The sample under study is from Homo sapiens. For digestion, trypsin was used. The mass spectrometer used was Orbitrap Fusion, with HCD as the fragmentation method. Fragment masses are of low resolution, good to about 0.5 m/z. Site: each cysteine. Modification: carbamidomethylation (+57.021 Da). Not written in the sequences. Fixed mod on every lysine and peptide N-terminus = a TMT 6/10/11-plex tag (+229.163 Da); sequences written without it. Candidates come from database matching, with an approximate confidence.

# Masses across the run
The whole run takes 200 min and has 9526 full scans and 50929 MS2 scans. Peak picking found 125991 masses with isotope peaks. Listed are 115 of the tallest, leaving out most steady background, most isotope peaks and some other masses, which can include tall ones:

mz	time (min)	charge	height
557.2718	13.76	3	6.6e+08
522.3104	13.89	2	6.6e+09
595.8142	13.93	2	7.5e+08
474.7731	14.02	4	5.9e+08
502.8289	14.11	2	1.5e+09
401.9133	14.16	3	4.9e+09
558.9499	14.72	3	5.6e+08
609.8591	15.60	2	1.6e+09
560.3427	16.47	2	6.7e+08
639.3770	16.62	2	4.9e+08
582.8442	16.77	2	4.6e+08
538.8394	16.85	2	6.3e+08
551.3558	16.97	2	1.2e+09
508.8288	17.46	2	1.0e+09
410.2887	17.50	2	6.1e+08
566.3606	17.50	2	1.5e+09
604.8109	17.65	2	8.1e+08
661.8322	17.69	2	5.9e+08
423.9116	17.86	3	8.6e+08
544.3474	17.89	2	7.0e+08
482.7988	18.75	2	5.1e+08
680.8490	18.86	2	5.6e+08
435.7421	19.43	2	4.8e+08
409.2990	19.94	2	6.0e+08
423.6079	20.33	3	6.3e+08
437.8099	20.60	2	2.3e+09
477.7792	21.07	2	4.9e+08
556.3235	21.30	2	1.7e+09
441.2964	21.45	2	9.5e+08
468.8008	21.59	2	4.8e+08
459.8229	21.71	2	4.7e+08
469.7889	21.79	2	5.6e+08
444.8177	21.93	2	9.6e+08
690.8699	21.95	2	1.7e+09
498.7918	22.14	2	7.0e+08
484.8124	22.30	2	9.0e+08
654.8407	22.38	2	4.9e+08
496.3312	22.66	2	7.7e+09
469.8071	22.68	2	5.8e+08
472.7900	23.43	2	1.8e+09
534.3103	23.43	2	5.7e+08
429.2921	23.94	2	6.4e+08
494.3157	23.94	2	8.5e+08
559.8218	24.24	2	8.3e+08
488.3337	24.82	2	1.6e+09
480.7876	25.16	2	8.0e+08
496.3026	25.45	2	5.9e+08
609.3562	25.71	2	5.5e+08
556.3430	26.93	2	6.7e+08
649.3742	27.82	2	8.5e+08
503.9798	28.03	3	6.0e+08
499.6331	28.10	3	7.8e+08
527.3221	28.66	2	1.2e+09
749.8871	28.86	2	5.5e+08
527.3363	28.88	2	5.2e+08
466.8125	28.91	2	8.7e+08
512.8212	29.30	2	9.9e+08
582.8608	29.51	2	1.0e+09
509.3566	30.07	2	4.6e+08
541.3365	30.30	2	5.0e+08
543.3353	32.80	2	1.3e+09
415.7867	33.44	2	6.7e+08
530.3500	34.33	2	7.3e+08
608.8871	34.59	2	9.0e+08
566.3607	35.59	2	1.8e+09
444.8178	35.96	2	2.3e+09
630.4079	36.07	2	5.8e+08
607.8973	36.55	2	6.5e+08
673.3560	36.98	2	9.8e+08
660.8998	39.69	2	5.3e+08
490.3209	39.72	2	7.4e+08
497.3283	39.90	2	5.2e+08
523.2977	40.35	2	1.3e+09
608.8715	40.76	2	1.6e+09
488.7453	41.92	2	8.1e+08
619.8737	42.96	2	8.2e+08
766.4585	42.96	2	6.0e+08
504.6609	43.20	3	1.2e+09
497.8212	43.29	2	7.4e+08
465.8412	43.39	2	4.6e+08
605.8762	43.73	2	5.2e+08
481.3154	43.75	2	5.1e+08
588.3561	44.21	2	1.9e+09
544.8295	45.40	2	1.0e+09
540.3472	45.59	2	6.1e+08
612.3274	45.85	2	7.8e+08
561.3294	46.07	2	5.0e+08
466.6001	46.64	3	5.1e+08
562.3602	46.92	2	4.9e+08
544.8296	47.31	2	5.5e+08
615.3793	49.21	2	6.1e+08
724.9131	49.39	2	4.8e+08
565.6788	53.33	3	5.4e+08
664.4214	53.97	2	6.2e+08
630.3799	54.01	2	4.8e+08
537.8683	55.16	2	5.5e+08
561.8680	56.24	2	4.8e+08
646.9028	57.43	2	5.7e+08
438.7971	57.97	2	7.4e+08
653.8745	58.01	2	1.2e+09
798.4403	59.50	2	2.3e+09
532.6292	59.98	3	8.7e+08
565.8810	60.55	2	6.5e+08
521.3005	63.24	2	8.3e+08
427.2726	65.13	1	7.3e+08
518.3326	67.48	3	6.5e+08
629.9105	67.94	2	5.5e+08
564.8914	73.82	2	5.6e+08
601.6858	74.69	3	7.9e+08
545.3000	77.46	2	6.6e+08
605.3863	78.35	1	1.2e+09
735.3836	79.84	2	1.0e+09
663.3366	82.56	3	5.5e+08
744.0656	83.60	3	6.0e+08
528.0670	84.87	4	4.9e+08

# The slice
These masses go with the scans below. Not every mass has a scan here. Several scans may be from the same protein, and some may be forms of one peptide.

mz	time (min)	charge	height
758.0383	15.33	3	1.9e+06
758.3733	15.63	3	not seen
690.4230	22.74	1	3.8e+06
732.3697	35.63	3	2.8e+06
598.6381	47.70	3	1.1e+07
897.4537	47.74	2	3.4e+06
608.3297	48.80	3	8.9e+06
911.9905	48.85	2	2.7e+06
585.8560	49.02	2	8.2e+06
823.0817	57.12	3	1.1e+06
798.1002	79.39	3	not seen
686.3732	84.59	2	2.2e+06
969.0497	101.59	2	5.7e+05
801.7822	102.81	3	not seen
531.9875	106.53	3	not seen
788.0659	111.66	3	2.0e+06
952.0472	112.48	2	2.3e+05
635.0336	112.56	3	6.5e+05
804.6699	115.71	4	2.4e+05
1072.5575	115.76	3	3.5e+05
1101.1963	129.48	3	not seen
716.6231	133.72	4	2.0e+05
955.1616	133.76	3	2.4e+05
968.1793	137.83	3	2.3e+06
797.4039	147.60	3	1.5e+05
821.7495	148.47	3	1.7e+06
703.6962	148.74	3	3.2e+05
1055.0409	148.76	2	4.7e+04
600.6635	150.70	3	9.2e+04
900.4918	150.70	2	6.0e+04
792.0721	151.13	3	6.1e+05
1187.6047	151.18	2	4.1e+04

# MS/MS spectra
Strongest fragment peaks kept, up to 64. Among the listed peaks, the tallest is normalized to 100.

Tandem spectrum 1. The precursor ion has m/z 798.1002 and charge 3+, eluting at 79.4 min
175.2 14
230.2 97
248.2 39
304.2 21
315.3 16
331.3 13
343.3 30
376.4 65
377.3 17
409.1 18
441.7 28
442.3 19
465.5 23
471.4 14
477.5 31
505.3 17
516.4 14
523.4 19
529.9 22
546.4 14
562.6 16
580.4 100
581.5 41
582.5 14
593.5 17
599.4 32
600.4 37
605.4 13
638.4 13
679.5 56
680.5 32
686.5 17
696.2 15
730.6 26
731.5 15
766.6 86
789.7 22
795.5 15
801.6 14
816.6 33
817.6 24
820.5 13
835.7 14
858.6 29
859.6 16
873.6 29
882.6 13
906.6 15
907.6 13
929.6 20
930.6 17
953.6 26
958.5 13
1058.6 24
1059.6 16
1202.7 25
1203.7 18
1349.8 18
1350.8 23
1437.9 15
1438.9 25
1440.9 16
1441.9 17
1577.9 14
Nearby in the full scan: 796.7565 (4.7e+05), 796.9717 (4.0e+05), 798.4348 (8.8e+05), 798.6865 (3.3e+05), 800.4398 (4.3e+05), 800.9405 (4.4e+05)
Possible peptides: {"LQQMQAESGFVQHVGFK": 0.99}
Peak annotations: y_1 +K at 376.4 | y_2 +F at 523.4 | y_3 +G at 580.4 | y_4 +V at 679.5 | y_5 +H at 816.6 | y_5²⁺ at 409.1 | b_1 +L at 343.3 | b_2 +Q at 471.4 | b_3 +Q at 599.4 | b_4 +M at 730.6 | b_5 +Q at 858.6 | b_6 +A at 929.6 | b_6²⁺ at 465.5 | b_7 +E at 1058.6 | b_9 +SG at 1202.7 | b_10 +F at 1349.8 | a_1 at 315.3 | y_1 isotope at 377.3 | y_3 isotope at 581.5 | y_4 isotope at 680.5 | b_4 isotope at 731.5 | b_5 isotope at 859.6 | b_7 isotope at 1059.6 | b_9 isotope at 1203.7

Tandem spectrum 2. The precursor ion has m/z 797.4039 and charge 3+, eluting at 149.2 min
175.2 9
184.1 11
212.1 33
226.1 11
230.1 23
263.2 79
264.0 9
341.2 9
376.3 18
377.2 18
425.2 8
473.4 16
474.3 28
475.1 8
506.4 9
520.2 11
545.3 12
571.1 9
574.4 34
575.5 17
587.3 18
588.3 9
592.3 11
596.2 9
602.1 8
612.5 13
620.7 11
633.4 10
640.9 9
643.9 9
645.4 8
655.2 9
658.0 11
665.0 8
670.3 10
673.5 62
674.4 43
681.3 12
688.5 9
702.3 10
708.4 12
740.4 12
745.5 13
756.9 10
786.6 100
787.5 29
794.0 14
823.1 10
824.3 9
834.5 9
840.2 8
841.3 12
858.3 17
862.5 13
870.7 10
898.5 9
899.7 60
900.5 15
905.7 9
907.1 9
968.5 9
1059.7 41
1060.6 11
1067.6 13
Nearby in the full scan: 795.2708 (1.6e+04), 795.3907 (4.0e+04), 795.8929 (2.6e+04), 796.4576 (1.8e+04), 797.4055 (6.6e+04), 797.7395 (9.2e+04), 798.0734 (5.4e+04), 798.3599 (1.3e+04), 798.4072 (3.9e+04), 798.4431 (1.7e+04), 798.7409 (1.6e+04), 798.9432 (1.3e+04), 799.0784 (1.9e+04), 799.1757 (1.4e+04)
Possible peptides: {"GTSVVLICPQDGM[Oxidation]EAIPNPF": 0.98}
Peak annotations: y_2 +PF at 263.2 | y_3 +N at 377.2 | y_4 +P at 474.3 | y_5 +I at 587.3 | b_4 at 574.4 | b_5 +V at 673.5 | b_6 +L at 786.6 | b_7 +I at 899.7 | b_8 +C at 1059.7 | a_5 at 645.4 | y_4 isotope at 475.1 | b_4 isotope at 575.5 | y_5 isotope at 588.3 | b_7 isotope at 900.5 | b_8 isotope at 1060.6

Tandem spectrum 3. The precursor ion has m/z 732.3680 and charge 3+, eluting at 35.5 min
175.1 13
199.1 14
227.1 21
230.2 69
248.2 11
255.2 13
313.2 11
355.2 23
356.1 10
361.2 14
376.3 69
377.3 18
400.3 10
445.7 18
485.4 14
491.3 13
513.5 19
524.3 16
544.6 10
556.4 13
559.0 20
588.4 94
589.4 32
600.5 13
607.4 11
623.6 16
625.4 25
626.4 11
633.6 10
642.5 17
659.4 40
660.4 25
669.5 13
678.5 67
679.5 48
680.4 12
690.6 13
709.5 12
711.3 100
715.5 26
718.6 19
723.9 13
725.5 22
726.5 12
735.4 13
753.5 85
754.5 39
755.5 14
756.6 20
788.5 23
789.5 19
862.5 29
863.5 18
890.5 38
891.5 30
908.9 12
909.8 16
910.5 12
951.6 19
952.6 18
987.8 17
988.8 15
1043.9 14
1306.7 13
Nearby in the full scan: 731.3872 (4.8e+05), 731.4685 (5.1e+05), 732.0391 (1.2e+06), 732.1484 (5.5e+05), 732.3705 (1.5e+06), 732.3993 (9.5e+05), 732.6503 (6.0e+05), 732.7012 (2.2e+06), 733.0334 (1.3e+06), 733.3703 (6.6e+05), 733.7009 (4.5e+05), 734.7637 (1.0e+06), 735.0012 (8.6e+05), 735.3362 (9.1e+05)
Possible peptides: {"MYTQHPEQYEAPDK": 0.99}
Peak annotations: y_1 +K at 376.3 | y_2 +D at 491.3 | y_3 +P at 588.4 | y_4 +A at 659.4 | y_5 +E at 788.5 | y_6 +Y at 951.6 | b_1 +M at 361.2 | b_2 +Y at 524.3 | b_3 +T at 625.4 | b_4 +Q at 753.5 | b_5 +H at 890.5 | b_7²⁺ +PE at 559.0 | b_13²⁺ at 910.5 | y_4-NH3 at 642.5 | b_3-H2O at 607.4 | b_4-H2O at 735.4 | a_4 at 725.5 | a_5 at 862.5 | y_1 isotope at 377.3 | y_3 isotope at 589.4 | b_3 isotope at 626.4 | b_4 isotope at 754.5

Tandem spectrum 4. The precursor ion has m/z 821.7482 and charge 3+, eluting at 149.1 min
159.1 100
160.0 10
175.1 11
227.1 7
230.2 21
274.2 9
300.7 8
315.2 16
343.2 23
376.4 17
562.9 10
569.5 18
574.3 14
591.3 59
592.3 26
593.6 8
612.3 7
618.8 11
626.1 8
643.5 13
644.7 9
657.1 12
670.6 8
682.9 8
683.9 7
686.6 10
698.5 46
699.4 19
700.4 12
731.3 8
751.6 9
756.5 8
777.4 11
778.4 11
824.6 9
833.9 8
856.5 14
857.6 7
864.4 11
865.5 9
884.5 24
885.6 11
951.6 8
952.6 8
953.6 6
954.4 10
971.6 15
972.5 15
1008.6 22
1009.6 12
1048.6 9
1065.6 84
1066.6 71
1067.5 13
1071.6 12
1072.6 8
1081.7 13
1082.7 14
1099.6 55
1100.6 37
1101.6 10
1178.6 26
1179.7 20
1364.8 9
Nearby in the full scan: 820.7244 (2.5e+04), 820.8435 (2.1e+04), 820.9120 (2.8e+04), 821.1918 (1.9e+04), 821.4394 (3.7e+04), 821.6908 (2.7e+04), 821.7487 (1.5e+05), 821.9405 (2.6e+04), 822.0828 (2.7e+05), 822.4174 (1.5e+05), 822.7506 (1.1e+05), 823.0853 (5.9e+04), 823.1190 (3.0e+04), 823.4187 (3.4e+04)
Possible peptides: {"LPEEWSQWLGGSSWPGYVR": 0.99}
Peak annotations: y_1 +R at 175.1 | y_2 +V at 274.2 | y_5 +PGY at 591.3 | y_6 +W at 777.4 | y_7 +S at 864.4 | y_8 +S at 951.6 | y_9 +G at 1008.6 | y_10 +G at 1065.6 | y_11 +L at 1178.6 | y_12 +W at 1364.8 | y_12²⁺ at 682.9 | b_1 +L at 343.2 | b_3 +PE at 569.5 | b_4 +E at 698.5 | b_5 +W at 884.5 | b_6 +S at 971.6 | b_7 +Q at 1099.6 | b_8²⁺ +W at 643.5 | b_7-H2O at 1081.7 | a_5 at 856.5 | a_7 at 1071.6 | W immonium at 159.1 | y_5 isotope at 592.3 | b_4 isotope at 699.4 | b_5 isotope at 885.6 | y_9 isotope at 1009.6 | y_10 isotope at 1066.6 | b_7 isotope at 1100.6 | y_11 isotope at 1179.7

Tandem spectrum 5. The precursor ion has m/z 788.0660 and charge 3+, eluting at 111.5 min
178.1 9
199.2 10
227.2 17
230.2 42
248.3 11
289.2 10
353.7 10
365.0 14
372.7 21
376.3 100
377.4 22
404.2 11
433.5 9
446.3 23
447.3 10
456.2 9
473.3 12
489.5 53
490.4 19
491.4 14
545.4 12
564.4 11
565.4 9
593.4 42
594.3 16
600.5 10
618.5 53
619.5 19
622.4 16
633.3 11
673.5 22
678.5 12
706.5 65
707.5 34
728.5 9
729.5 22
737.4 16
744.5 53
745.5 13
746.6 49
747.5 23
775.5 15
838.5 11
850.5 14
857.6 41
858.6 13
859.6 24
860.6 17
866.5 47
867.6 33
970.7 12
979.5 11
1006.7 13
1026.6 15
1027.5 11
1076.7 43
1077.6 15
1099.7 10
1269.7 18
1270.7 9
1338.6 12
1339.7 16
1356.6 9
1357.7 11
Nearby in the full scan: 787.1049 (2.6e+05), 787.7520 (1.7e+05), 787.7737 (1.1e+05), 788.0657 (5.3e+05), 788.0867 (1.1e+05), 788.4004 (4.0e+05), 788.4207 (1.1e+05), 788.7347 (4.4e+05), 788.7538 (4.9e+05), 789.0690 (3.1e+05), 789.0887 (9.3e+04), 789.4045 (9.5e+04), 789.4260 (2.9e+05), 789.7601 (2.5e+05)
Possible peptides: {"SEFLCCQDSFLQEIK": 0.99}
Peak annotations: y_1 +K at 376.3 | y_2 +I at 489.5 | y_3 +E at 618.5 | y_4 +Q at 746.6 | y_5 +L at 859.6 | y_6 +F at 1006.7 | b_2 +SE at 446.3 | b_3 +F at 593.4 | b_4 +L at 706.5 | b_5 +C at 866.5 | b_6 +C at 1026.6 | b_8 +QD at 1269.7 | b_9 +S at 1356.6 | y_3-H2O at 600.5 | y_4-H2O at 728.5 | y_4-NH3 at 729.5 | y_7-NH3 at 1076.7 | b_9-H2O at 1338.6 | b_9-NH3 at 1339.7 | a_4 at 678.5 | a_5 at 838.5 | y_1 isotope at 377.4 | y_2 isotope at 490.4 | b_3 isotope at 594.3 | y_3 isotope at 619.5 | b_4 isotope at 707.5 | y_4 isotope at 747.5 | b_5 isotope at 867.6 | b_6 isotope at 1027.5 | y_7-NH3 isotope at 1077.6 | b_8 isotope at 1270.7

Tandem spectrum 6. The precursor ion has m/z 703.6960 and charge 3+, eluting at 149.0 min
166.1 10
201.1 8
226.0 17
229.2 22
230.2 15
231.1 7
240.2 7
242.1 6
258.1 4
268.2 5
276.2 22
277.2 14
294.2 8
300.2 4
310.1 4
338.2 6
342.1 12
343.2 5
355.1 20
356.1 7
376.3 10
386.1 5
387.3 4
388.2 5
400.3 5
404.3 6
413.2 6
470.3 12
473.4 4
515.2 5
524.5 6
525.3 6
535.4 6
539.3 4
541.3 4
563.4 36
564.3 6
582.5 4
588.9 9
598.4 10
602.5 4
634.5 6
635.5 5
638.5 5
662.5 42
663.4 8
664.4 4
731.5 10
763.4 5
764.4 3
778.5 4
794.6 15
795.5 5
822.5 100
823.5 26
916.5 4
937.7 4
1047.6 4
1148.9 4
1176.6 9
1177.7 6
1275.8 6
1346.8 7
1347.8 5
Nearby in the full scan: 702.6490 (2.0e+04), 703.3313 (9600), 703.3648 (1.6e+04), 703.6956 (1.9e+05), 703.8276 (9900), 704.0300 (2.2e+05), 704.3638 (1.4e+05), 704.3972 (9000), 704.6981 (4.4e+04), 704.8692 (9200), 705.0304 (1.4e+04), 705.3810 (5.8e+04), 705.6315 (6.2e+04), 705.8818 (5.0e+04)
Possible peptides: {"LGYVCPQEVAPMLQQF": 0.99}
Peak annotations: y_1 +F at 166.1 | y_2 +Q at 294.2 | y_6 at 763.4 | b_2 +LG at 400.3 | b_3 +Y at 563.4 | b_4 +V at 662.5 | b_5 +C at 822.5 | b_7 +PQ at 1047.6 | b_8 +E at 1176.6 | b_8²⁺ at 588.9 | b_9 +V at 1275.8 | b_9²⁺ at 638.5 | b_10 +A at 1346.8 | y_2-H2O at 276.2 | y_3-H2O at 404.3 | y_8-NH3 at 916.5 | b_3 isotope at 564.3 | b_4 isotope at 663.4 | b_5 isotope at 823.5 | b_8 isotope at 1177.7 | b_10 isotope at 1347.8

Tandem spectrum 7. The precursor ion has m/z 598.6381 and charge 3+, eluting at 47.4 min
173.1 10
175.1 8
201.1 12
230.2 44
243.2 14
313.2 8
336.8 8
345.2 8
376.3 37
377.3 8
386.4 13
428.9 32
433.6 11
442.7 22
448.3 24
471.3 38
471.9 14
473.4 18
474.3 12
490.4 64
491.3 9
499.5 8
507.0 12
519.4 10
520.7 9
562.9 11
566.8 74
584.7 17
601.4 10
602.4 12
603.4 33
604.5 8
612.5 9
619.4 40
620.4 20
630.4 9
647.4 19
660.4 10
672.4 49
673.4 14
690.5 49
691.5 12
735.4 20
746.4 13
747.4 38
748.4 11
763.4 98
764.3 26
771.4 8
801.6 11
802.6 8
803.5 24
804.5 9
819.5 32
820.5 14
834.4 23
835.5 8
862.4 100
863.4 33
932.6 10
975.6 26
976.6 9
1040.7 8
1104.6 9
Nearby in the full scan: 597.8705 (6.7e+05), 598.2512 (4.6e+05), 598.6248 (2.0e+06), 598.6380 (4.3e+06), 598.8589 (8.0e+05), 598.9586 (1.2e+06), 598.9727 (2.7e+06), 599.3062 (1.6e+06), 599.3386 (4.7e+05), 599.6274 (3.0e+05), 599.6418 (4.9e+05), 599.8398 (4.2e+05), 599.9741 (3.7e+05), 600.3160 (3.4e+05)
Possible peptides: {"DEECVLEAENK": 0.99}
Peak annotations: y_1 +K at 376.3 | y_2 +N at 490.4 | y_3 +E at 619.4 | y_4 +A at 690.5 | y_5 +E at 819.5 | y_6 +L at 932.6 | b_1 +D at 345.2 | b_3 +EE at 603.4 | b_4 +C at 763.4 | b_5 +V at 862.4 | b_6 +L at 975.6 | b_7 +E at 1104.6 | y_2-NH3 at 473.4 | y_3-H2O at 601.4 | y_3-NH3 at 602.4 | a_4 at 735.4 | y_1 isotope at 377.3 | y_2 isotope at 491.3 | b_3 isotope at 604.5 | y_3 isotope at 620.4 | y_4 isotope at 691.5 | b_4 isotope at 764.3 | y_5 isotope at 820.5 | b_5 isotope at 863.4 | b_6 isotope at 976.6

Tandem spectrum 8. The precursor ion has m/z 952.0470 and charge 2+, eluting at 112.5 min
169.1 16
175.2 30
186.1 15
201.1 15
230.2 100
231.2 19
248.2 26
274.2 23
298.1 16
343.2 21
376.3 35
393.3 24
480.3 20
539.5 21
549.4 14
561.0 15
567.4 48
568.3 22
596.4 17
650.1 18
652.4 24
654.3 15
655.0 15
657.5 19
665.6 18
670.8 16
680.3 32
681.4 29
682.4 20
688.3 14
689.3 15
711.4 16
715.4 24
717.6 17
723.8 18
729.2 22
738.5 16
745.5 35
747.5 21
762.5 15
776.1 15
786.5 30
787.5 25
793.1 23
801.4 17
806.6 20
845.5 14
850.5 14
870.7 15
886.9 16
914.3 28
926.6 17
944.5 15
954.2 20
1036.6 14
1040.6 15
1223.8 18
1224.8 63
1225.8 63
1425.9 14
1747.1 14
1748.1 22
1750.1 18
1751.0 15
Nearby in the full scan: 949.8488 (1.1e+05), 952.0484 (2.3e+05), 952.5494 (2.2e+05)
Possible peptides: {"YSSIPVIQGIVNEVR": 0.99}
Peak annotations: y_1 +R at 175.2 | y_2 +V at 274.2 | y_7 at 786.5 | y_8 +Q at 914.3 | y_11 +PVI at 1223.8 | b_1 +Y at 393.3 | b_2 +S at 480.3 | b_3 +S at 567.4 | b_4 +I at 680.3 | y_6-H2O at 711.4 | b_3-H2O at 549.4 | a_3 at 539.5 | a_4 at 652.4 | b_3 isotope at 568.3

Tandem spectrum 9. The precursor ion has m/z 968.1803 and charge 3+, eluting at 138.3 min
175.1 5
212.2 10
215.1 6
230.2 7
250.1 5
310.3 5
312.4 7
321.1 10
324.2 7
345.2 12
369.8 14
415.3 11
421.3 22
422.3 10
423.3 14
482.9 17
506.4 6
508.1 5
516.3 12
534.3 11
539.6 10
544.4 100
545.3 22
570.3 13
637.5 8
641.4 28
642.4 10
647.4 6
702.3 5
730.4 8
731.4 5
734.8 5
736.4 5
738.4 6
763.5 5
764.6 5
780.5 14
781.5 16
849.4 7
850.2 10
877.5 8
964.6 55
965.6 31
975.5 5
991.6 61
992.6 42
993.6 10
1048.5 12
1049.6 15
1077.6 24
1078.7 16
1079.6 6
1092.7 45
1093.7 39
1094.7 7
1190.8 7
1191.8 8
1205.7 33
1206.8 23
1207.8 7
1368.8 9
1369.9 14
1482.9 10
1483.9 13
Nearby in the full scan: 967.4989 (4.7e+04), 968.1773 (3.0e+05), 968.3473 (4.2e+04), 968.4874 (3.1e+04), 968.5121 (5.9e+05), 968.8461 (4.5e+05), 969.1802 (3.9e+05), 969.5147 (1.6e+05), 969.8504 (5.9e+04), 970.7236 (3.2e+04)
Possible peptides: {"NAEPPPELLTENYITPNPIFFTR": 0.99}
Peak annotations: y_1 +R at 175.1 | y_3 +FT at 423.3 | y_3²⁺ at 212.2 | y_4 +F at 570.3 | y_6 +PI at 780.5 | y_8 +PN at 991.6 | y_9 +T at 1092.7 | y_10 +I at 1205.7 | y_11 +Y at 1368.8 | y_12 +N at 1482.9 | b_2 +NA at 415.3 | b_3 +E at 544.4 | b_4 +P at 641.4 | b_5 +P at 738.4 | b_5²⁺ at 369.8 | b_7 +PE at 964.6 | b_7²⁺ at 482.9 | b_8 +L at 1077.6 | b_8²⁺ at 539.6 | b_9 +L at 1190.8 | b_13²⁺ at 849.4 | y_6-NH3 at 763.5 | y_7-NH3 at 877.5 | a_3 at 516.3 | a_8 at 1049.6 | b_3 isotope at 545.3 | b_4 isotope at 642.4 | b_7 isotope at 965.6 | y_8 isotope at 992.6 | b_8 isotope at 1078.7 | y_9 isotope at 1093.7 | y_10 isotope at 1206.8

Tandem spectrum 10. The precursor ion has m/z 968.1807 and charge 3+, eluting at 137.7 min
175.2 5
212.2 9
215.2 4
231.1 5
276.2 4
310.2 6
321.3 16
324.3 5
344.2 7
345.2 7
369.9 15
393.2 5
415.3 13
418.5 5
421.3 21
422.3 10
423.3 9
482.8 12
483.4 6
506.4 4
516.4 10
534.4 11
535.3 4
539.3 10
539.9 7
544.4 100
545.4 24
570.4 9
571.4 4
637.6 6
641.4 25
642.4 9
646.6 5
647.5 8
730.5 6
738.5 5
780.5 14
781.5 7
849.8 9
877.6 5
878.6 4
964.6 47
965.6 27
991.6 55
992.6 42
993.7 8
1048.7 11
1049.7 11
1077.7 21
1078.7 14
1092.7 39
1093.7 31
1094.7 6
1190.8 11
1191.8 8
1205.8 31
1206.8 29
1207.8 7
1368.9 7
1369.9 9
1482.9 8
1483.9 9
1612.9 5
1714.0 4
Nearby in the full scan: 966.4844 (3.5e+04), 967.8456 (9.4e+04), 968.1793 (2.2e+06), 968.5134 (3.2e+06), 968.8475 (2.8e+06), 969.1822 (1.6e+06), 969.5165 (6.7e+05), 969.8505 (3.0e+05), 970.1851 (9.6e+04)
The same precursor as scan 9. Shared peaks include scan 9's y_3²⁺, y_4, y_6, y_8, y_9, y_10, y_11 and y_12.
Possible peptides: {"NAEPPPELLTENYITPNPIFFTR": 0.99}
Peak annotations: y_1 +R at 175.2 | y_2 +T at 276.2 | y_3 +F at 423.3 | y_3²⁺ at 212.2 | y_4 +F at 570.4 | y_6 +PI at 780.5 | y_8 +PN at 991.6 | y_9 +T at 1092.7 | y_10 +I at 1205.8 | y_11 +Y at 1368.9 | y_12 +N at 1482.9 | b_1 +N at 344.2 | b_2 +A at 415.3 | b_3 +E at 544.4 | b_4 +P at 641.4 | b_4²⁺ at 321.3 | b_5 +P at 738.5 | b_5²⁺ at 369.9 | b_6²⁺ +P at 418.5 | b_7 +E at 964.6 | b_7²⁺ at 482.8 | b_8 +L at 1077.7 | b_9 +L at 1190.8 | b_10²⁺ +T at 646.6 | b_13²⁺ +ENY at 849.8 | y_7-NH3 at 877.6 | a_3 at 516.4 | b_3 isotope at 545.4 | y_4 isotope at 571.4 | b_4 isotope at 642.4 | y_6 isotope at 781.5 | b_7 isotope at 965.6 | y_8 isotope at 992.6 | b_8 isotope at 1078.7 | y_9 isotope at 1093.7 | b_9 isotope at 1191.8 | y_10 isotope at 1206.8 | y_12 isotope at 1483.9

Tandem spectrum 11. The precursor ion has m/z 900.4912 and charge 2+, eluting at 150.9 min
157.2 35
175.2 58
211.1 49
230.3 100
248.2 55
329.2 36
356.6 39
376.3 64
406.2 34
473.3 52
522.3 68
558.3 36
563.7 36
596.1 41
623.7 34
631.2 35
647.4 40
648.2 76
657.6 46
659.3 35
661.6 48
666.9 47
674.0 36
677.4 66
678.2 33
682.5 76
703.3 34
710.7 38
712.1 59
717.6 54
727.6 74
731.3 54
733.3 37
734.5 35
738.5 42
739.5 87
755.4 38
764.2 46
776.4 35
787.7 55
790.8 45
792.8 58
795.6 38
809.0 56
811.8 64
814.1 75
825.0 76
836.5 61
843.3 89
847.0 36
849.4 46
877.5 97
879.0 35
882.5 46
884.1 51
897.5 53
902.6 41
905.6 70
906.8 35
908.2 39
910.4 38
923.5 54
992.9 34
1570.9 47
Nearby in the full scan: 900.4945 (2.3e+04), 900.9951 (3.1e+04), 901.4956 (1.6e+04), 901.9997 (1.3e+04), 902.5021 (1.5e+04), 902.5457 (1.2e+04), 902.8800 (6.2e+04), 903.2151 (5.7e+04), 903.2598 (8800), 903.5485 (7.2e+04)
Possible peptides: {"YNLTSDIIESIFR": 0.90}
Peak annotations: y_1 +R at 175.2 | y_4 +SIF at 522.3 | y_6 +IE at 764.2 | y_7 +I at 877.5 | y_11²⁺ at 647.4 | b_6 at 923.5 | y_1-H2O at 157.2

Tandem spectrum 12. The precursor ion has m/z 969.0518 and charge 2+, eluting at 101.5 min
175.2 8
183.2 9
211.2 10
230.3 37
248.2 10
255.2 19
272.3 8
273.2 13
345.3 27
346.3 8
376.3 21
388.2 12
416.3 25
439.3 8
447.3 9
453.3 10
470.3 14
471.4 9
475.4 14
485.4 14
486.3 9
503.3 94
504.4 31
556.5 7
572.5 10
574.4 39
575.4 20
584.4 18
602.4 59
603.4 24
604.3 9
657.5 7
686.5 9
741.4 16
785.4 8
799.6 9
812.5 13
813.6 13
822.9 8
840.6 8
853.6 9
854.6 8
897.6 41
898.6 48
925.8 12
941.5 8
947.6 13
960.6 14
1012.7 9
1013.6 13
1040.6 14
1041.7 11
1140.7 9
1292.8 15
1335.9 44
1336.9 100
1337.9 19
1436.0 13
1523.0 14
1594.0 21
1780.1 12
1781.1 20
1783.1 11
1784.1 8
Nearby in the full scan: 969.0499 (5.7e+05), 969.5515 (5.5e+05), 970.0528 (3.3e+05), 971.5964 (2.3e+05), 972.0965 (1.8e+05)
Possible peptides: {"DASVPLIDVTNLPTPR": 0.99}
Peak annotations: y_1 +R at 175.2 | y_2 +P at 272.3 | y_4 +PT at 470.3 | y_8 at 897.6 | y_9 +D at 1012.7 | y_12 +PLI at 1335.9 | b_1 +D at 345.3 | b_2 +A at 416.3 | b_3 +S at 503.3 | b_4 +V at 602.4 | b_6 +PL at 812.5 | b_7 +I at 925.8 | b_8 +D at 1040.6 | y_2-NH3 at 255.2 | y_4-NH3 at 453.3 | b_3-H2O at 485.4 | b_4-H2O at 584.4 | b_11-H2O at 1336.9 | a_2 at 388.2 | a_3 at 475.4 | a_4 at 574.4 | b_3 isotope at 504.4 | b_4 isotope at 603.4 | b_8 isotope at 1041.7 | b_11-H2O isotope at 1337.9

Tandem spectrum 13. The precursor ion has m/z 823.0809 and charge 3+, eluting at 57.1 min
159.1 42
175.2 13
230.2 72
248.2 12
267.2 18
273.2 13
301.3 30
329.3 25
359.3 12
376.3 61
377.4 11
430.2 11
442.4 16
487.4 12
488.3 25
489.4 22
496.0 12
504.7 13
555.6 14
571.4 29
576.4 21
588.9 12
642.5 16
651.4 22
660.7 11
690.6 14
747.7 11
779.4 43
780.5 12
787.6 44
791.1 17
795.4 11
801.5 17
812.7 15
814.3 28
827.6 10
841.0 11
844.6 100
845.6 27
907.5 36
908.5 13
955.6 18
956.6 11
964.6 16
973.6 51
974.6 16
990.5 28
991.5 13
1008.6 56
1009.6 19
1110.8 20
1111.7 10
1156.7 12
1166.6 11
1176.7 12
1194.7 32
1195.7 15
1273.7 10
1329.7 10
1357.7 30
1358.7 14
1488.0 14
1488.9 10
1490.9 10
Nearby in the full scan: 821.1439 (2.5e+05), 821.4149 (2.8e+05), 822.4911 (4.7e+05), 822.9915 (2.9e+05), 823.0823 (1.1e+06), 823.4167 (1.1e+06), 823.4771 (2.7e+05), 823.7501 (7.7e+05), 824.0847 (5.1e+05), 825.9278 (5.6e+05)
Possible peptides: {"EEYQQTWYHEGPNSLK": 0.99}
Peak annotations: y_1 +K at 376.3 | y_2 +L at 489.4 | y_3 +S at 576.4 | y_4 +N at 690.6 | y_5 +P at 787.6 | y_6 +G at 844.6 | y_7 +E at 973.6 | y_8 +H at 1110.8 | y_9 +Y at 1273.7 | b_1 +E at 359.3 | b_2 +E at 488.3 | b_3 +Y at 651.4 | b_4 +Q at 779.4 | b_5 +Q at 907.5 | b_6 +T at 1008.6 | b_7 +W at 1194.7 | b_8 +Y at 1357.7 | b_10²⁺ +HE at 812.7 | b_11²⁺ +G at 841.0 | y_7-H2O at 955.6 | b_7-H2O at 1176.7 | a_7 at 1166.6 | y_7²⁺ or y_10³⁺ at 487.4 | W immonium at 159.1 | y_1 isotope at 377.4 | b_4 isotope at 780.5 | y_6 isotope at 845.6 | b_5 isotope at 908.5 | y_7 isotope at 974.6 | b_6 isotope at 1009.6 | y_8 isotope at 1111.7 | b_7 isotope at 1195.7 | b_8 isotope at 1358.7

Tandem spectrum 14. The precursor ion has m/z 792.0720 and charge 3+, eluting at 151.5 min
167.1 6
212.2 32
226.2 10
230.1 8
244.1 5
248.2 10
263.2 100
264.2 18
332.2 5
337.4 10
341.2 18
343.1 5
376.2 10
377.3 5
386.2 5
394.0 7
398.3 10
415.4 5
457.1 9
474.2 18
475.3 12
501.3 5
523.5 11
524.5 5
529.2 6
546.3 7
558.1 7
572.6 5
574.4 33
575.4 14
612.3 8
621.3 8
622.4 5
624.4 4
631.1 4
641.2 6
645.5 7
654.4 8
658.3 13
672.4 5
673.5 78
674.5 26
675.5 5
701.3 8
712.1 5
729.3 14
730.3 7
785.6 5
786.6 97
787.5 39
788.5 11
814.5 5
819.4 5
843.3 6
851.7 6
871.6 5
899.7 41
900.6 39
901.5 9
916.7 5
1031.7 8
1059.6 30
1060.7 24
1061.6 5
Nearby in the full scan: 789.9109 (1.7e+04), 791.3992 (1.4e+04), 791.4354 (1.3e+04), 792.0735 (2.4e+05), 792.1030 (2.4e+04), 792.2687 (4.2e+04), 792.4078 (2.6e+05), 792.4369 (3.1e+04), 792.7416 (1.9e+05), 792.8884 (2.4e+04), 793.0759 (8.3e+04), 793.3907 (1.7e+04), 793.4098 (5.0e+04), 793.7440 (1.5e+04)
Relative to scan 2, this peptide measures about 16.00 Da lighter. Shared peaks include scan 2's b_4, b_5, b_6, b_7, b_8, y_2 and y_4.
Possible peptides: {"GTSVVLICPQDGMEAIPNPF": 0.99}
Peak annotations: y_2 +PF at 263.2 | y_4 +PN at 474.2 | y_6 +AI at 658.3 | b_4 at 574.4 | b_5 +V at 673.5 | b_5²⁺ at 337.4 | b_6 +L at 786.6 | b_7 +I at 899.7 | b_8 +C at 1059.6 | a_5 at 645.5 | a_8 at 1031.7 | b_12²⁺ or y_13-H2O²⁺ at 729.3 | b_4 isotope at 575.4 | b_5 isotope at 674.5 | b_8 isotope at 1060.7

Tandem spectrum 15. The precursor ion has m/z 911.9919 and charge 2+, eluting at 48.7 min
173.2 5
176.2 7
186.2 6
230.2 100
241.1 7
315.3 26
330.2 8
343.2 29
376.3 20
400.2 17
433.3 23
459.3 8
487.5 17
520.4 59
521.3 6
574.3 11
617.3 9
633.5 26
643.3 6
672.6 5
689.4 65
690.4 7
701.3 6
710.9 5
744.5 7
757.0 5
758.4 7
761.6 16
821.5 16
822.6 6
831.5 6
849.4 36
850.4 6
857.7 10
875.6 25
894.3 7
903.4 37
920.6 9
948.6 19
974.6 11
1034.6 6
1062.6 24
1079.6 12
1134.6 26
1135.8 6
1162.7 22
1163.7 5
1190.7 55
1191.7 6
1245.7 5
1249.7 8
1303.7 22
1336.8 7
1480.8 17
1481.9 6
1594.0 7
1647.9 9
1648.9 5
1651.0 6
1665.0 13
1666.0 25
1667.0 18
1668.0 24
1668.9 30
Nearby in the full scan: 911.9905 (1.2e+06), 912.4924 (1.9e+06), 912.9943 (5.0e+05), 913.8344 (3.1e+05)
Possible peptides: {"LGSSDCVNQISGK": 0.99}
Peak annotations: y_1 +K at 376.3 | y_2 +G at 433.3 | y_3 +S at 520.4 | y_4 +I at 633.5 | y_5 +Q at 761.6 | y_6 +N at 875.6 | y_7 +V at 974.6 | y_8 +C at 1134.6 | y_9 +D at 1249.7 | y_10 +S at 1336.8 | y_12 +GS at 1480.8 | b_1 +L at 343.2 | b_2 +G at 400.2 | b_3 +S at 487.5 | b_4 +S at 574.3 | b_5 +D at 689.4 | b_6 +C at 849.4 | b_7 +V at 948.6 | b_8 +N at 1062.6 | b_9 +Q at 1190.7 | b_10 +I at 1303.7 | y_5-NH3 at 744.5 | y_6-H2O at 857.7 | b_6-H2O at 831.5 | a_1 at 315.3 | a_3 at 459.3 | a_6 at 821.5 | a_7 at 920.6 | a_8 at 1034.6 | a_9 at 1162.7 | precursor-H2O²⁺ at 903.4 | y_3 isotope at 521.3 | b_5 isotope at 690.4 | b_6 isotope at 850.4 | y_8 isotope at 1135.8 | b_9 isotope at 1191.7 | y_12 isotope at 1481.9

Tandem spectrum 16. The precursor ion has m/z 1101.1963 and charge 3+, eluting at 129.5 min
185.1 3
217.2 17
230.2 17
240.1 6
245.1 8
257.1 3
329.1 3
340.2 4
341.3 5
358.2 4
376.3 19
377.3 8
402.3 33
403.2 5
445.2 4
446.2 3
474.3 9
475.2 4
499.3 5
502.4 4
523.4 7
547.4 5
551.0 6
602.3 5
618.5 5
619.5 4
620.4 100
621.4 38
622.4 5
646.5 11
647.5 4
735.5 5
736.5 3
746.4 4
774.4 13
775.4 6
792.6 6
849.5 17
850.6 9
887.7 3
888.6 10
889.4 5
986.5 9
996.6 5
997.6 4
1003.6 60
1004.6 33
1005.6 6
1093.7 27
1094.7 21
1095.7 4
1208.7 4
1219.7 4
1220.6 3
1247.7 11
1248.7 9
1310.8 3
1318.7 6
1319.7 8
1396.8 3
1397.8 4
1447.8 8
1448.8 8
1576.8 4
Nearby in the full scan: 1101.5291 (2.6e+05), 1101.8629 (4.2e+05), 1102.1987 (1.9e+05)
Possible peptides: {"GDPFQNDPFAEQQTTSTDPFGGDPFK": 0.99}
Peak annotations: y_1 +K at 376.3 | y_2 +F at 523.4 | y_3 +P at 620.4 | y_4 +D at 735.5 | y_5 +G at 792.6 | y_6 +G at 849.5 | y_7 +F at 996.6 | y_8 +P at 1093.7 | y_8²⁺ at 547.4 | y_9 +D at 1208.7 | y_11 +ST at 1396.8 | b_2 +GD at 402.3 | b_3 +P at 499.3 | b_4 +F at 646.5 | b_5 +Q at 774.4 | b_6 +N at 888.6 | b_7 +D at 1003.6 | b_9 +PF at 1247.7 | b_10 +A at 1318.7 | b_11 +E at 1447.8 | y_22-H2O²⁺ at 1319.7 | b_7-NH3 at 986.5 | a_4 at 618.5 | a_9 at 1219.7 | b_2 isotope at 403.2 | y_3 isotope at 621.4 | b_4 isotope at 647.5 | y_4 isotope at 736.5 | b_5 isotope at 775.4 | y_6 isotope at 850.6 | b_6 isotope at 889.4 | b_7 isotope at 1004.6 | y_8 isotope at 1094.7 | b_9 isotope at 1248.7 | b_11 isotope at 1448.8

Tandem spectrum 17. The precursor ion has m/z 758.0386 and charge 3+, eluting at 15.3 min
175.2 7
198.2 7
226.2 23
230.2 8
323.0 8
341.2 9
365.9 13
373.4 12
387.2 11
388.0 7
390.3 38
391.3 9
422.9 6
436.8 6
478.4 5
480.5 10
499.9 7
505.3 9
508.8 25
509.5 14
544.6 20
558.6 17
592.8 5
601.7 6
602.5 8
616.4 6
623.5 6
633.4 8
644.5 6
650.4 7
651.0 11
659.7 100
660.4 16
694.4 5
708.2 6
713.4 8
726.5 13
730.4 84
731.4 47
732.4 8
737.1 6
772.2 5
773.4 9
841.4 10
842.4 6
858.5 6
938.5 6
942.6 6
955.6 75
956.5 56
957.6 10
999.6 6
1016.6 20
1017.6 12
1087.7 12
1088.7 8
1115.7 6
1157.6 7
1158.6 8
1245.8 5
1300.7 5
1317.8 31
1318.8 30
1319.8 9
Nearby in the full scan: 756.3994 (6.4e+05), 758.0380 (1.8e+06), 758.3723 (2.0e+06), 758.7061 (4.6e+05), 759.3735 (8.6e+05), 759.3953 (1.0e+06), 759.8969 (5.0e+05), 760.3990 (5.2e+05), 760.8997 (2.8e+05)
Possible peptides: {"REEEVSGVSDPQPQDAGSR": 0.99}
Peak annotations: y_1 +R at 175.2 | y_4 +AGS at 390.3 | y_5 +D at 505.3 | y_6 +Q at 633.4 | y_7 +P at 730.4 | y_7²⁺ at 365.9 | y_8 +Q at 858.5 | y_9 +P at 955.6 | y_9²⁺ at 478.4 | y_11 +SD at 1157.6 | b_3 +REE at 644.5 | b_3²⁺ at 323.0 | b_4 +E at 773.4 | b_4²⁺ at 387.2 | b_5²⁺ +V at 436.8 | b_6²⁺ +S at 480.5 | b_7 +G at 1016.6 | b_7²⁺ at 508.8 | b_8 +V at 1115.7 | b_8²⁺ at 558.6 | b_10 +SD at 1317.8 | b_10²⁺ at 659.7 | b_11²⁺ +P at 708.2 | b_12²⁺ +Q at 772.2 | y_4-NH3 at 373.4 | y_7-NH3 at 713.4 | y_8-NH3 at 841.4 | y_9-NH3 at 938.5 | b_7-NH3 at 999.6 | b_10-NH3 at 1300.7 | b_10-H2O²⁺ at 650.4 | a_8 at 1087.7 | y_4 isotope at 391.3 | y_7 isotope at 731.4 | y_8-NH3 isotope at 842.4 | y_9 isotope at 956.5 | b_7 isotope at 1017.6 | b_10 isotope at 1318.8

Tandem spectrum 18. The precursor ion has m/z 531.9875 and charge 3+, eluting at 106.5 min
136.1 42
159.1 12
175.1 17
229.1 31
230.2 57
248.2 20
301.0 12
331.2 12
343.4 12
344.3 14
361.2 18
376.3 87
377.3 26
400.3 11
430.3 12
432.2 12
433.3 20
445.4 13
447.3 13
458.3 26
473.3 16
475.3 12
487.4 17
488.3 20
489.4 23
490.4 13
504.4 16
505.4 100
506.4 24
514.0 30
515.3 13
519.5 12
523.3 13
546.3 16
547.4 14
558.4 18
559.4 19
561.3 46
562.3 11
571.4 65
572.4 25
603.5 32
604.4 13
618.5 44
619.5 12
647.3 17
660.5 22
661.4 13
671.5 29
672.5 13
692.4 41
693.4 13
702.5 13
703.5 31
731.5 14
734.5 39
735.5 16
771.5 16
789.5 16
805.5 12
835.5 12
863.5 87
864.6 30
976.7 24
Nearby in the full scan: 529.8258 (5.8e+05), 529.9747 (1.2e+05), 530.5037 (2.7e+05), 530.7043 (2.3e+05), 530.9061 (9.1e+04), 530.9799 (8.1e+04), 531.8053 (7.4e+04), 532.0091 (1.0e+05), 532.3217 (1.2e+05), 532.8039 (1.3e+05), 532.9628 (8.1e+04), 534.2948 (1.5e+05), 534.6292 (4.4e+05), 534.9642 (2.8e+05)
Possible peptides: {"EVLYELIEK": 0.99}
Peak annotations: y_1 +K at 376.3 | y_2 +E at 505.4 | y_3 +I at 618.5 | y_4 +L at 731.5 | b_2 +EV at 458.3 | b_3 +L at 571.4 | b_4 +Y at 734.5 | b_5 +E at 863.5 | b_6 +L at 976.7 | y_2-H2O at 487.4 | y_2-NH3 at 488.3 | a_1 at 331.2 | a_2 at 430.3 | Y immonium at 136.1 | y_1 isotope at 377.3 | y_2 isotope at 506.4 | b_3 isotope at 572.4 | y_3 isotope at 619.5 | b_4 isotope at 735.5 | b_5 isotope at 864.6

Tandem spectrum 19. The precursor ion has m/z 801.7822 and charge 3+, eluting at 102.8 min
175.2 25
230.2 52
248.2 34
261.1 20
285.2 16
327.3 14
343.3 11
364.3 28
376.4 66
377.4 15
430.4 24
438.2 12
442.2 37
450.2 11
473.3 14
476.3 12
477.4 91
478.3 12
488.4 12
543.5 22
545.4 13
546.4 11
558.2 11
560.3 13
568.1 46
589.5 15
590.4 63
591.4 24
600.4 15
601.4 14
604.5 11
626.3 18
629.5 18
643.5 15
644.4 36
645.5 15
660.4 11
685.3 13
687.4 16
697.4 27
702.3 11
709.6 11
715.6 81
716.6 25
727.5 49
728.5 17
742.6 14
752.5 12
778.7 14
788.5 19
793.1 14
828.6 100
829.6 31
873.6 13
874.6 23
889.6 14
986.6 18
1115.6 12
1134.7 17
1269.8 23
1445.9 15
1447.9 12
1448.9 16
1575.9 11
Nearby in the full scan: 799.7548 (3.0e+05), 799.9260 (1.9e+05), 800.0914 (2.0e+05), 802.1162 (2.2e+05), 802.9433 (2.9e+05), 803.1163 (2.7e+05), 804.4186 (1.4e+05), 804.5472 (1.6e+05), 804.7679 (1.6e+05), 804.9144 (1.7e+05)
Possible peptides: {"SILTAIPNDDPYFHITK": 0.99}
Peak annotations: y_1 +K at 376.4 | y_2 +T at 477.4 | y_3 +I at 590.4 | y_4 +H at 727.5 | y_4²⁺ at 364.3 | y_5 +F at 874.6 | y_7 +PY at 1134.7 | y_7²⁺ at 568.1 | y_11 at 1575.9 | y_11²⁺ at 788.5 | b_2 +SI at 430.4 | b_3 +L at 543.5 | b_4 +T at 644.4 | b_5 +A at 715.6 | b_6 +I at 828.6 | b_10 at 1269.8 | b_5-H2O at 697.4 | y_1 isotope at 377.4 | y_2 isotope at 478.3 | y_3 isotope at 591.4 | b_4 isotope at 645.5 | b_5 isotope at 716.6 | y_4 isotope at 728.5 | b_6 isotope at 829.6

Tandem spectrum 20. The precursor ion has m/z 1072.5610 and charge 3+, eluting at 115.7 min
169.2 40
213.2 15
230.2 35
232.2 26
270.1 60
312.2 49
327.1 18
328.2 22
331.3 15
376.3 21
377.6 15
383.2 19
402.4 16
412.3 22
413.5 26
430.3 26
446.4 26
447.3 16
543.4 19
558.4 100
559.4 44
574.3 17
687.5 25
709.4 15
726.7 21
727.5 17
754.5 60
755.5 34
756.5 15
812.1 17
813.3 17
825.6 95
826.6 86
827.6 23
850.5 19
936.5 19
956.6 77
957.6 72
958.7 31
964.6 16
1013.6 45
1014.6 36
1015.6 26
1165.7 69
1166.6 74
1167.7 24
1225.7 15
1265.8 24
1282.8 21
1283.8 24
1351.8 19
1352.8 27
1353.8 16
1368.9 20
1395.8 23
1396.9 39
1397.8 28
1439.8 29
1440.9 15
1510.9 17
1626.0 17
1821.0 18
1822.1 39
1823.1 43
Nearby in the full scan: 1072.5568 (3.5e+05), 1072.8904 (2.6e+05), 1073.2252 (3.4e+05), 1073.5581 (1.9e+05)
Possible peptides: {"TVQPVAMGPDGLPVDASSVSNNYIQTLGR": 0.99}
Peak annotations: y_2 +GR at 232.2 | y_4 +TL at 446.4 | y_5 +Q at 574.3 | y_6 +I at 687.5 | y_7 +Y at 850.5 | y_8 +N at 964.6 | y_10 +SN at 1165.7 | y_12 +SV at 1351.8 | y_17 at 1821.0 | b_1 +T at 331.3 | b_2 +V at 430.3 | b_3 +Q at 558.4 | b_5 +PV at 754.5 | b_6 +A at 825.6 | b_6²⁺ at 413.5 | b_7 +M at 956.6 | b_8 +G at 1013.6 | b_10 +PD at 1225.7 | b_11 +G at 1282.8 | b_12 +L at 1395.8 | b_2-H2O at 412.3 | a_2 at 402.4 | y_3-NH3 or b_4²⁺ at 328.2 | b_3 isotope at 559.4 | b_8 isotope at 1014.6

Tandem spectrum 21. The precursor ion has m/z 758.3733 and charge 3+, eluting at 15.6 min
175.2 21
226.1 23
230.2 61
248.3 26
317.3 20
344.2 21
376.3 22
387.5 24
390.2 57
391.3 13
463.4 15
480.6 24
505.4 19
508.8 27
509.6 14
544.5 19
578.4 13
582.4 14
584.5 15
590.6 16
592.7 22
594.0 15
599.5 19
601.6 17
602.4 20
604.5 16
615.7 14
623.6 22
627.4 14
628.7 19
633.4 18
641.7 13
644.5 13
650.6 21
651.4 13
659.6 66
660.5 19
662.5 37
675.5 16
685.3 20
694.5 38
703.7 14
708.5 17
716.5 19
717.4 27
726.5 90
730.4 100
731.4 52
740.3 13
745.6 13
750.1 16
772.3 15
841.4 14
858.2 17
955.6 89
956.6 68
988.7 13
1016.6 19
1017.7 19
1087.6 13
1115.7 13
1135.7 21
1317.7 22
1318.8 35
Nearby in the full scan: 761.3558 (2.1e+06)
Possible peptides: {"REEEVSGVSDPQPQDAGSR picked at isotope +1": 0.99}
Peak annotations: y_1 +R at 175.2 | y_4 +AGS at 390.2 | y_5 +D at 505.4 | y_6 +Q at 633.4 | y_6²⁺ at 317.3 | y_7 +P at 730.4 | y_9 +PQ at 955.6 | b_3 +REE at 644.5 | b_4²⁺ +E at 387.5 | b_6²⁺ +VS at 480.6 | b_7 +G at 1016.6 | b_7²⁺ at 508.8 | b_8 +V at 1115.7 | b_10 +SD at 1317.7 | b_10²⁺ at 659.6 | y_8-NH3 at 841.4 | b_3-NH3 at 627.4 | b_10-H2O²⁺ at 650.6 | y_4 isotope at 391.3 | y_7 isotope at 731.4 | y_9 isotope at 956.6

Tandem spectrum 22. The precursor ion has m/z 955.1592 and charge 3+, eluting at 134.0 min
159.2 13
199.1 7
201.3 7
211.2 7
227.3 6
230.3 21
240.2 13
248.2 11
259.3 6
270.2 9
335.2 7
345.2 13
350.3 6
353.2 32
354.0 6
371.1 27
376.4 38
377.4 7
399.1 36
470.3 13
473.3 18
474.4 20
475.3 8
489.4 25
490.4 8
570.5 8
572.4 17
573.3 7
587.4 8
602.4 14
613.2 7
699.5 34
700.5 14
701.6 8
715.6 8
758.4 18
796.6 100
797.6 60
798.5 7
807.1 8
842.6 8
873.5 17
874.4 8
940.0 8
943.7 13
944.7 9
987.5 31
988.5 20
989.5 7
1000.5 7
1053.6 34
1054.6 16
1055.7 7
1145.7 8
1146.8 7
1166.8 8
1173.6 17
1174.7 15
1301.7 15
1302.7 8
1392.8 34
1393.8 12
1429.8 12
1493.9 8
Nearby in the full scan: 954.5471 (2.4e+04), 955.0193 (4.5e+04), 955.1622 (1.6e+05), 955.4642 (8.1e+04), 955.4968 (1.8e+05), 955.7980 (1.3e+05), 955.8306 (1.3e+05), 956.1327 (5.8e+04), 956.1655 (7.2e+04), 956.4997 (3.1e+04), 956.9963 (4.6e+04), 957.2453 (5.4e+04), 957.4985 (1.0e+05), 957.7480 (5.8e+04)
Possible peptides: {"DQVGEDNWQQFSEQFPPLLK": 0.99}
Peak annotations: y_1 +K at 376.4 | y_2 +L at 489.4 | y_3 +L at 602.4 | y_4 +P at 699.5 | y_4²⁺ at 350.3 | y_5 +P at 796.6 | y_5²⁺ at 399.1 | y_6 +F at 943.7 | y_15²⁺ at 1053.6 | b_1 +D at 345.2 | b_2 +Q at 473.3 | b_3 +V at 572.4 | b_5 +GE at 758.4 | b_6 +D at 873.5 | b_7 +N at 987.5 | b_8 +W at 1173.6 | b_8²⁺ at 587.4 | b_9 +Q at 1301.7 | b_10 +Q at 1429.8 | b_10²⁺ at 715.6 | a_8 at 1145.7 | W immonium at 159.2 | y_1 isotope at 377.4 | y_2 isotope at 490.4 | b_3 isotope at 573.3 | y_4 isotope at 700.5 | y_5 isotope at 797.6 | b_6 isotope at 874.4 | y_6 isotope at 944.7 | b_7 isotope at 988.5 | b_8 isotope at 1174.7 | b_9 isotope at 1302.7

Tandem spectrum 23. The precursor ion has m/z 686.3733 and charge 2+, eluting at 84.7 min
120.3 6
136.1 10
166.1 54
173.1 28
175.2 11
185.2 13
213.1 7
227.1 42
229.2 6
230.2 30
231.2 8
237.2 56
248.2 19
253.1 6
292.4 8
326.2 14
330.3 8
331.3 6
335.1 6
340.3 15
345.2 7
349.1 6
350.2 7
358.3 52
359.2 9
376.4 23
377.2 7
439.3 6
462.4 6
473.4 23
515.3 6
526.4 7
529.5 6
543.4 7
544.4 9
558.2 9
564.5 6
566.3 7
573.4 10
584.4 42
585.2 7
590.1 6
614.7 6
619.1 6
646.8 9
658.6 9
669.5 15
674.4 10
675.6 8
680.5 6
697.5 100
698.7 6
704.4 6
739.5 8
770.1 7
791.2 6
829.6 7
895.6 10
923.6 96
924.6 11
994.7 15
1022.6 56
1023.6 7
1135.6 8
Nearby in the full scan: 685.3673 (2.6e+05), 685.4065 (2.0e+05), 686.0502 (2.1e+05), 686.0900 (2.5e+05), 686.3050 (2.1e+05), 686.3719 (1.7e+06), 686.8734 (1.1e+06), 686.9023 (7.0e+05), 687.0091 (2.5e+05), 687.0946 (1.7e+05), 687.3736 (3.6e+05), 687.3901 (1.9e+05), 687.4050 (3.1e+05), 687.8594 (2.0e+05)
Possible peptides: {"QPELPEVIAM[Oxidation]": 0.99}
Peak annotations: y_1 +M[Oxidation] at 166.1 | y_2 +A at 237.2 | y_3 +I at 350.2 | b_1 +Q at 358.3 | b_3 +PE at 584.4 | b_4 +L at 697.5 | b_6 +PE at 923.6 | b_7 +V at 1022.6 | b_8 +I at 1135.6 | b_3-H2O at 566.3 | b_4-NH3 at 680.5 | a_1 at 330.3 | a_4 at 669.5 | a_6 at 895.6 | b_1 isotope at 359.2 | b_3 isotope at 585.2 | b_4 isotope at 698.7 | b_6 isotope at 924.6 | b_7 isotope at 1023.6

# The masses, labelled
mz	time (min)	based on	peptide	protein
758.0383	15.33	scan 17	REEEVSGVSDPQPQDAGSR	CBX4
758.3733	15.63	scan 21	REEEVSGVSDPQPQDAGSR picked at isotope +1	CBX4
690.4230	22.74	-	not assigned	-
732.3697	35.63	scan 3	MYTQHPEQYEAPDK	TNPO2
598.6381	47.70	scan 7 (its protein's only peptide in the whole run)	DEECVLEAENK	BCAP29 (rests on one peptide)
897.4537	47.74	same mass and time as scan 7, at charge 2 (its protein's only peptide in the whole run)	DEECVLEAENK	BCAP29 (rests on one peptide)
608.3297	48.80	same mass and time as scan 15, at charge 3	LGSSDCVNQISGK	OSBPL8
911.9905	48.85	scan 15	LGSSDCVNQISGK	OSBPL8
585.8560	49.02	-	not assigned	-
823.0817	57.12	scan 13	EEYQQTWYHEGPNSLK	PRPF4
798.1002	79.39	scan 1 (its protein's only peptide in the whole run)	LQQMQAESGFVQHVGFK	ZZZ3 (rests on one peptide)
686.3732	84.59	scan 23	QPELPEVIAM[Oxidation]	CTNND1
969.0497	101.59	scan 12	DASVPLIDVTNLPTPR	EXOC4
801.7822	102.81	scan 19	SILTAIPNDDPYFHITK	COG8
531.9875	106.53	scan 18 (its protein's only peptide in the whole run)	EVLYELIEK	TAFAZZIN (rests on one peptide)
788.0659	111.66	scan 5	SEFLCCQDSFLQEIK	POLR3A
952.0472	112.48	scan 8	YSSIPVIQGIVNEVR	COG8
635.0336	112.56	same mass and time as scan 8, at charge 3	YSSIPVIQGIVNEVR	COG8
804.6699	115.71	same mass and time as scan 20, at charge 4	TVQPVAMGPDGLPVDASSVSNNYIQTLGR	CTNND1
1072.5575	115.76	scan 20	TVQPVAMGPDGLPVDASSVSNNYIQTLGR	CTNND1
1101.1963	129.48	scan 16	GDPFQNDPFAEQQTTSTDPFGGDPFK	EPS15L1
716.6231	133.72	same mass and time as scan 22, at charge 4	DQVGEDNWQQFSEQFPPLLK	TNPO2
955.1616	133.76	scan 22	DQVGEDNWQQFSEQFPPLLK	TNPO2
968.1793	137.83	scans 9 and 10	NAEPPPELLTENYITPNPIFFTR	SUOX
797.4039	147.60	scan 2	GTSVVLICPQDGM[Oxidation]EAIPNPF	LSM7
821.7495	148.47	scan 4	LPEEWSQWLGGSSWPGYVR	HSPB1
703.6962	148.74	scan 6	LGYVCPQEVAPMLQQF	TNPO2 (or a close relative)
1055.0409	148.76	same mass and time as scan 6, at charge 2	LGYVCPQEVAPMLQQF	TNPO2 (or a close relative)
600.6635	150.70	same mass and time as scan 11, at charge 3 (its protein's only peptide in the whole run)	YNLTSDIIESIFR	GTF2H1 (rests on one peptide)
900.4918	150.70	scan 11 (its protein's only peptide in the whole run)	YNLTSDIIESIFR	GTF2H1 (rests on one peptide)
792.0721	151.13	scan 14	GTSVVLICPQDGMEAIPNPF	LSM7
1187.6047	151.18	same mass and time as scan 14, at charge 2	GTSVVLICPQDGMEAIPNPF	LSM7

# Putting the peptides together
- Scans 3, 6 and 22: 3 peptides of Transportin-2 (TNPO2, O14787). These scans cover residues 622-635, 785-800 and 869-888 of its 897 residues. 1 of the peptides could also come from a close relative.
- Scans 8 and 19: 2 peptides of Conserved oligomeric Golgi complex subunit 8 (COG8, Q96MW5). These scans cover residues 188-202 and 257-273 of its 612 residues.
- Scans 20 and 23: 2 peptides of Catenin delta-1 (CTNND1, O60716). These scans cover residues 152-180 and 365-374 of its 968 residues.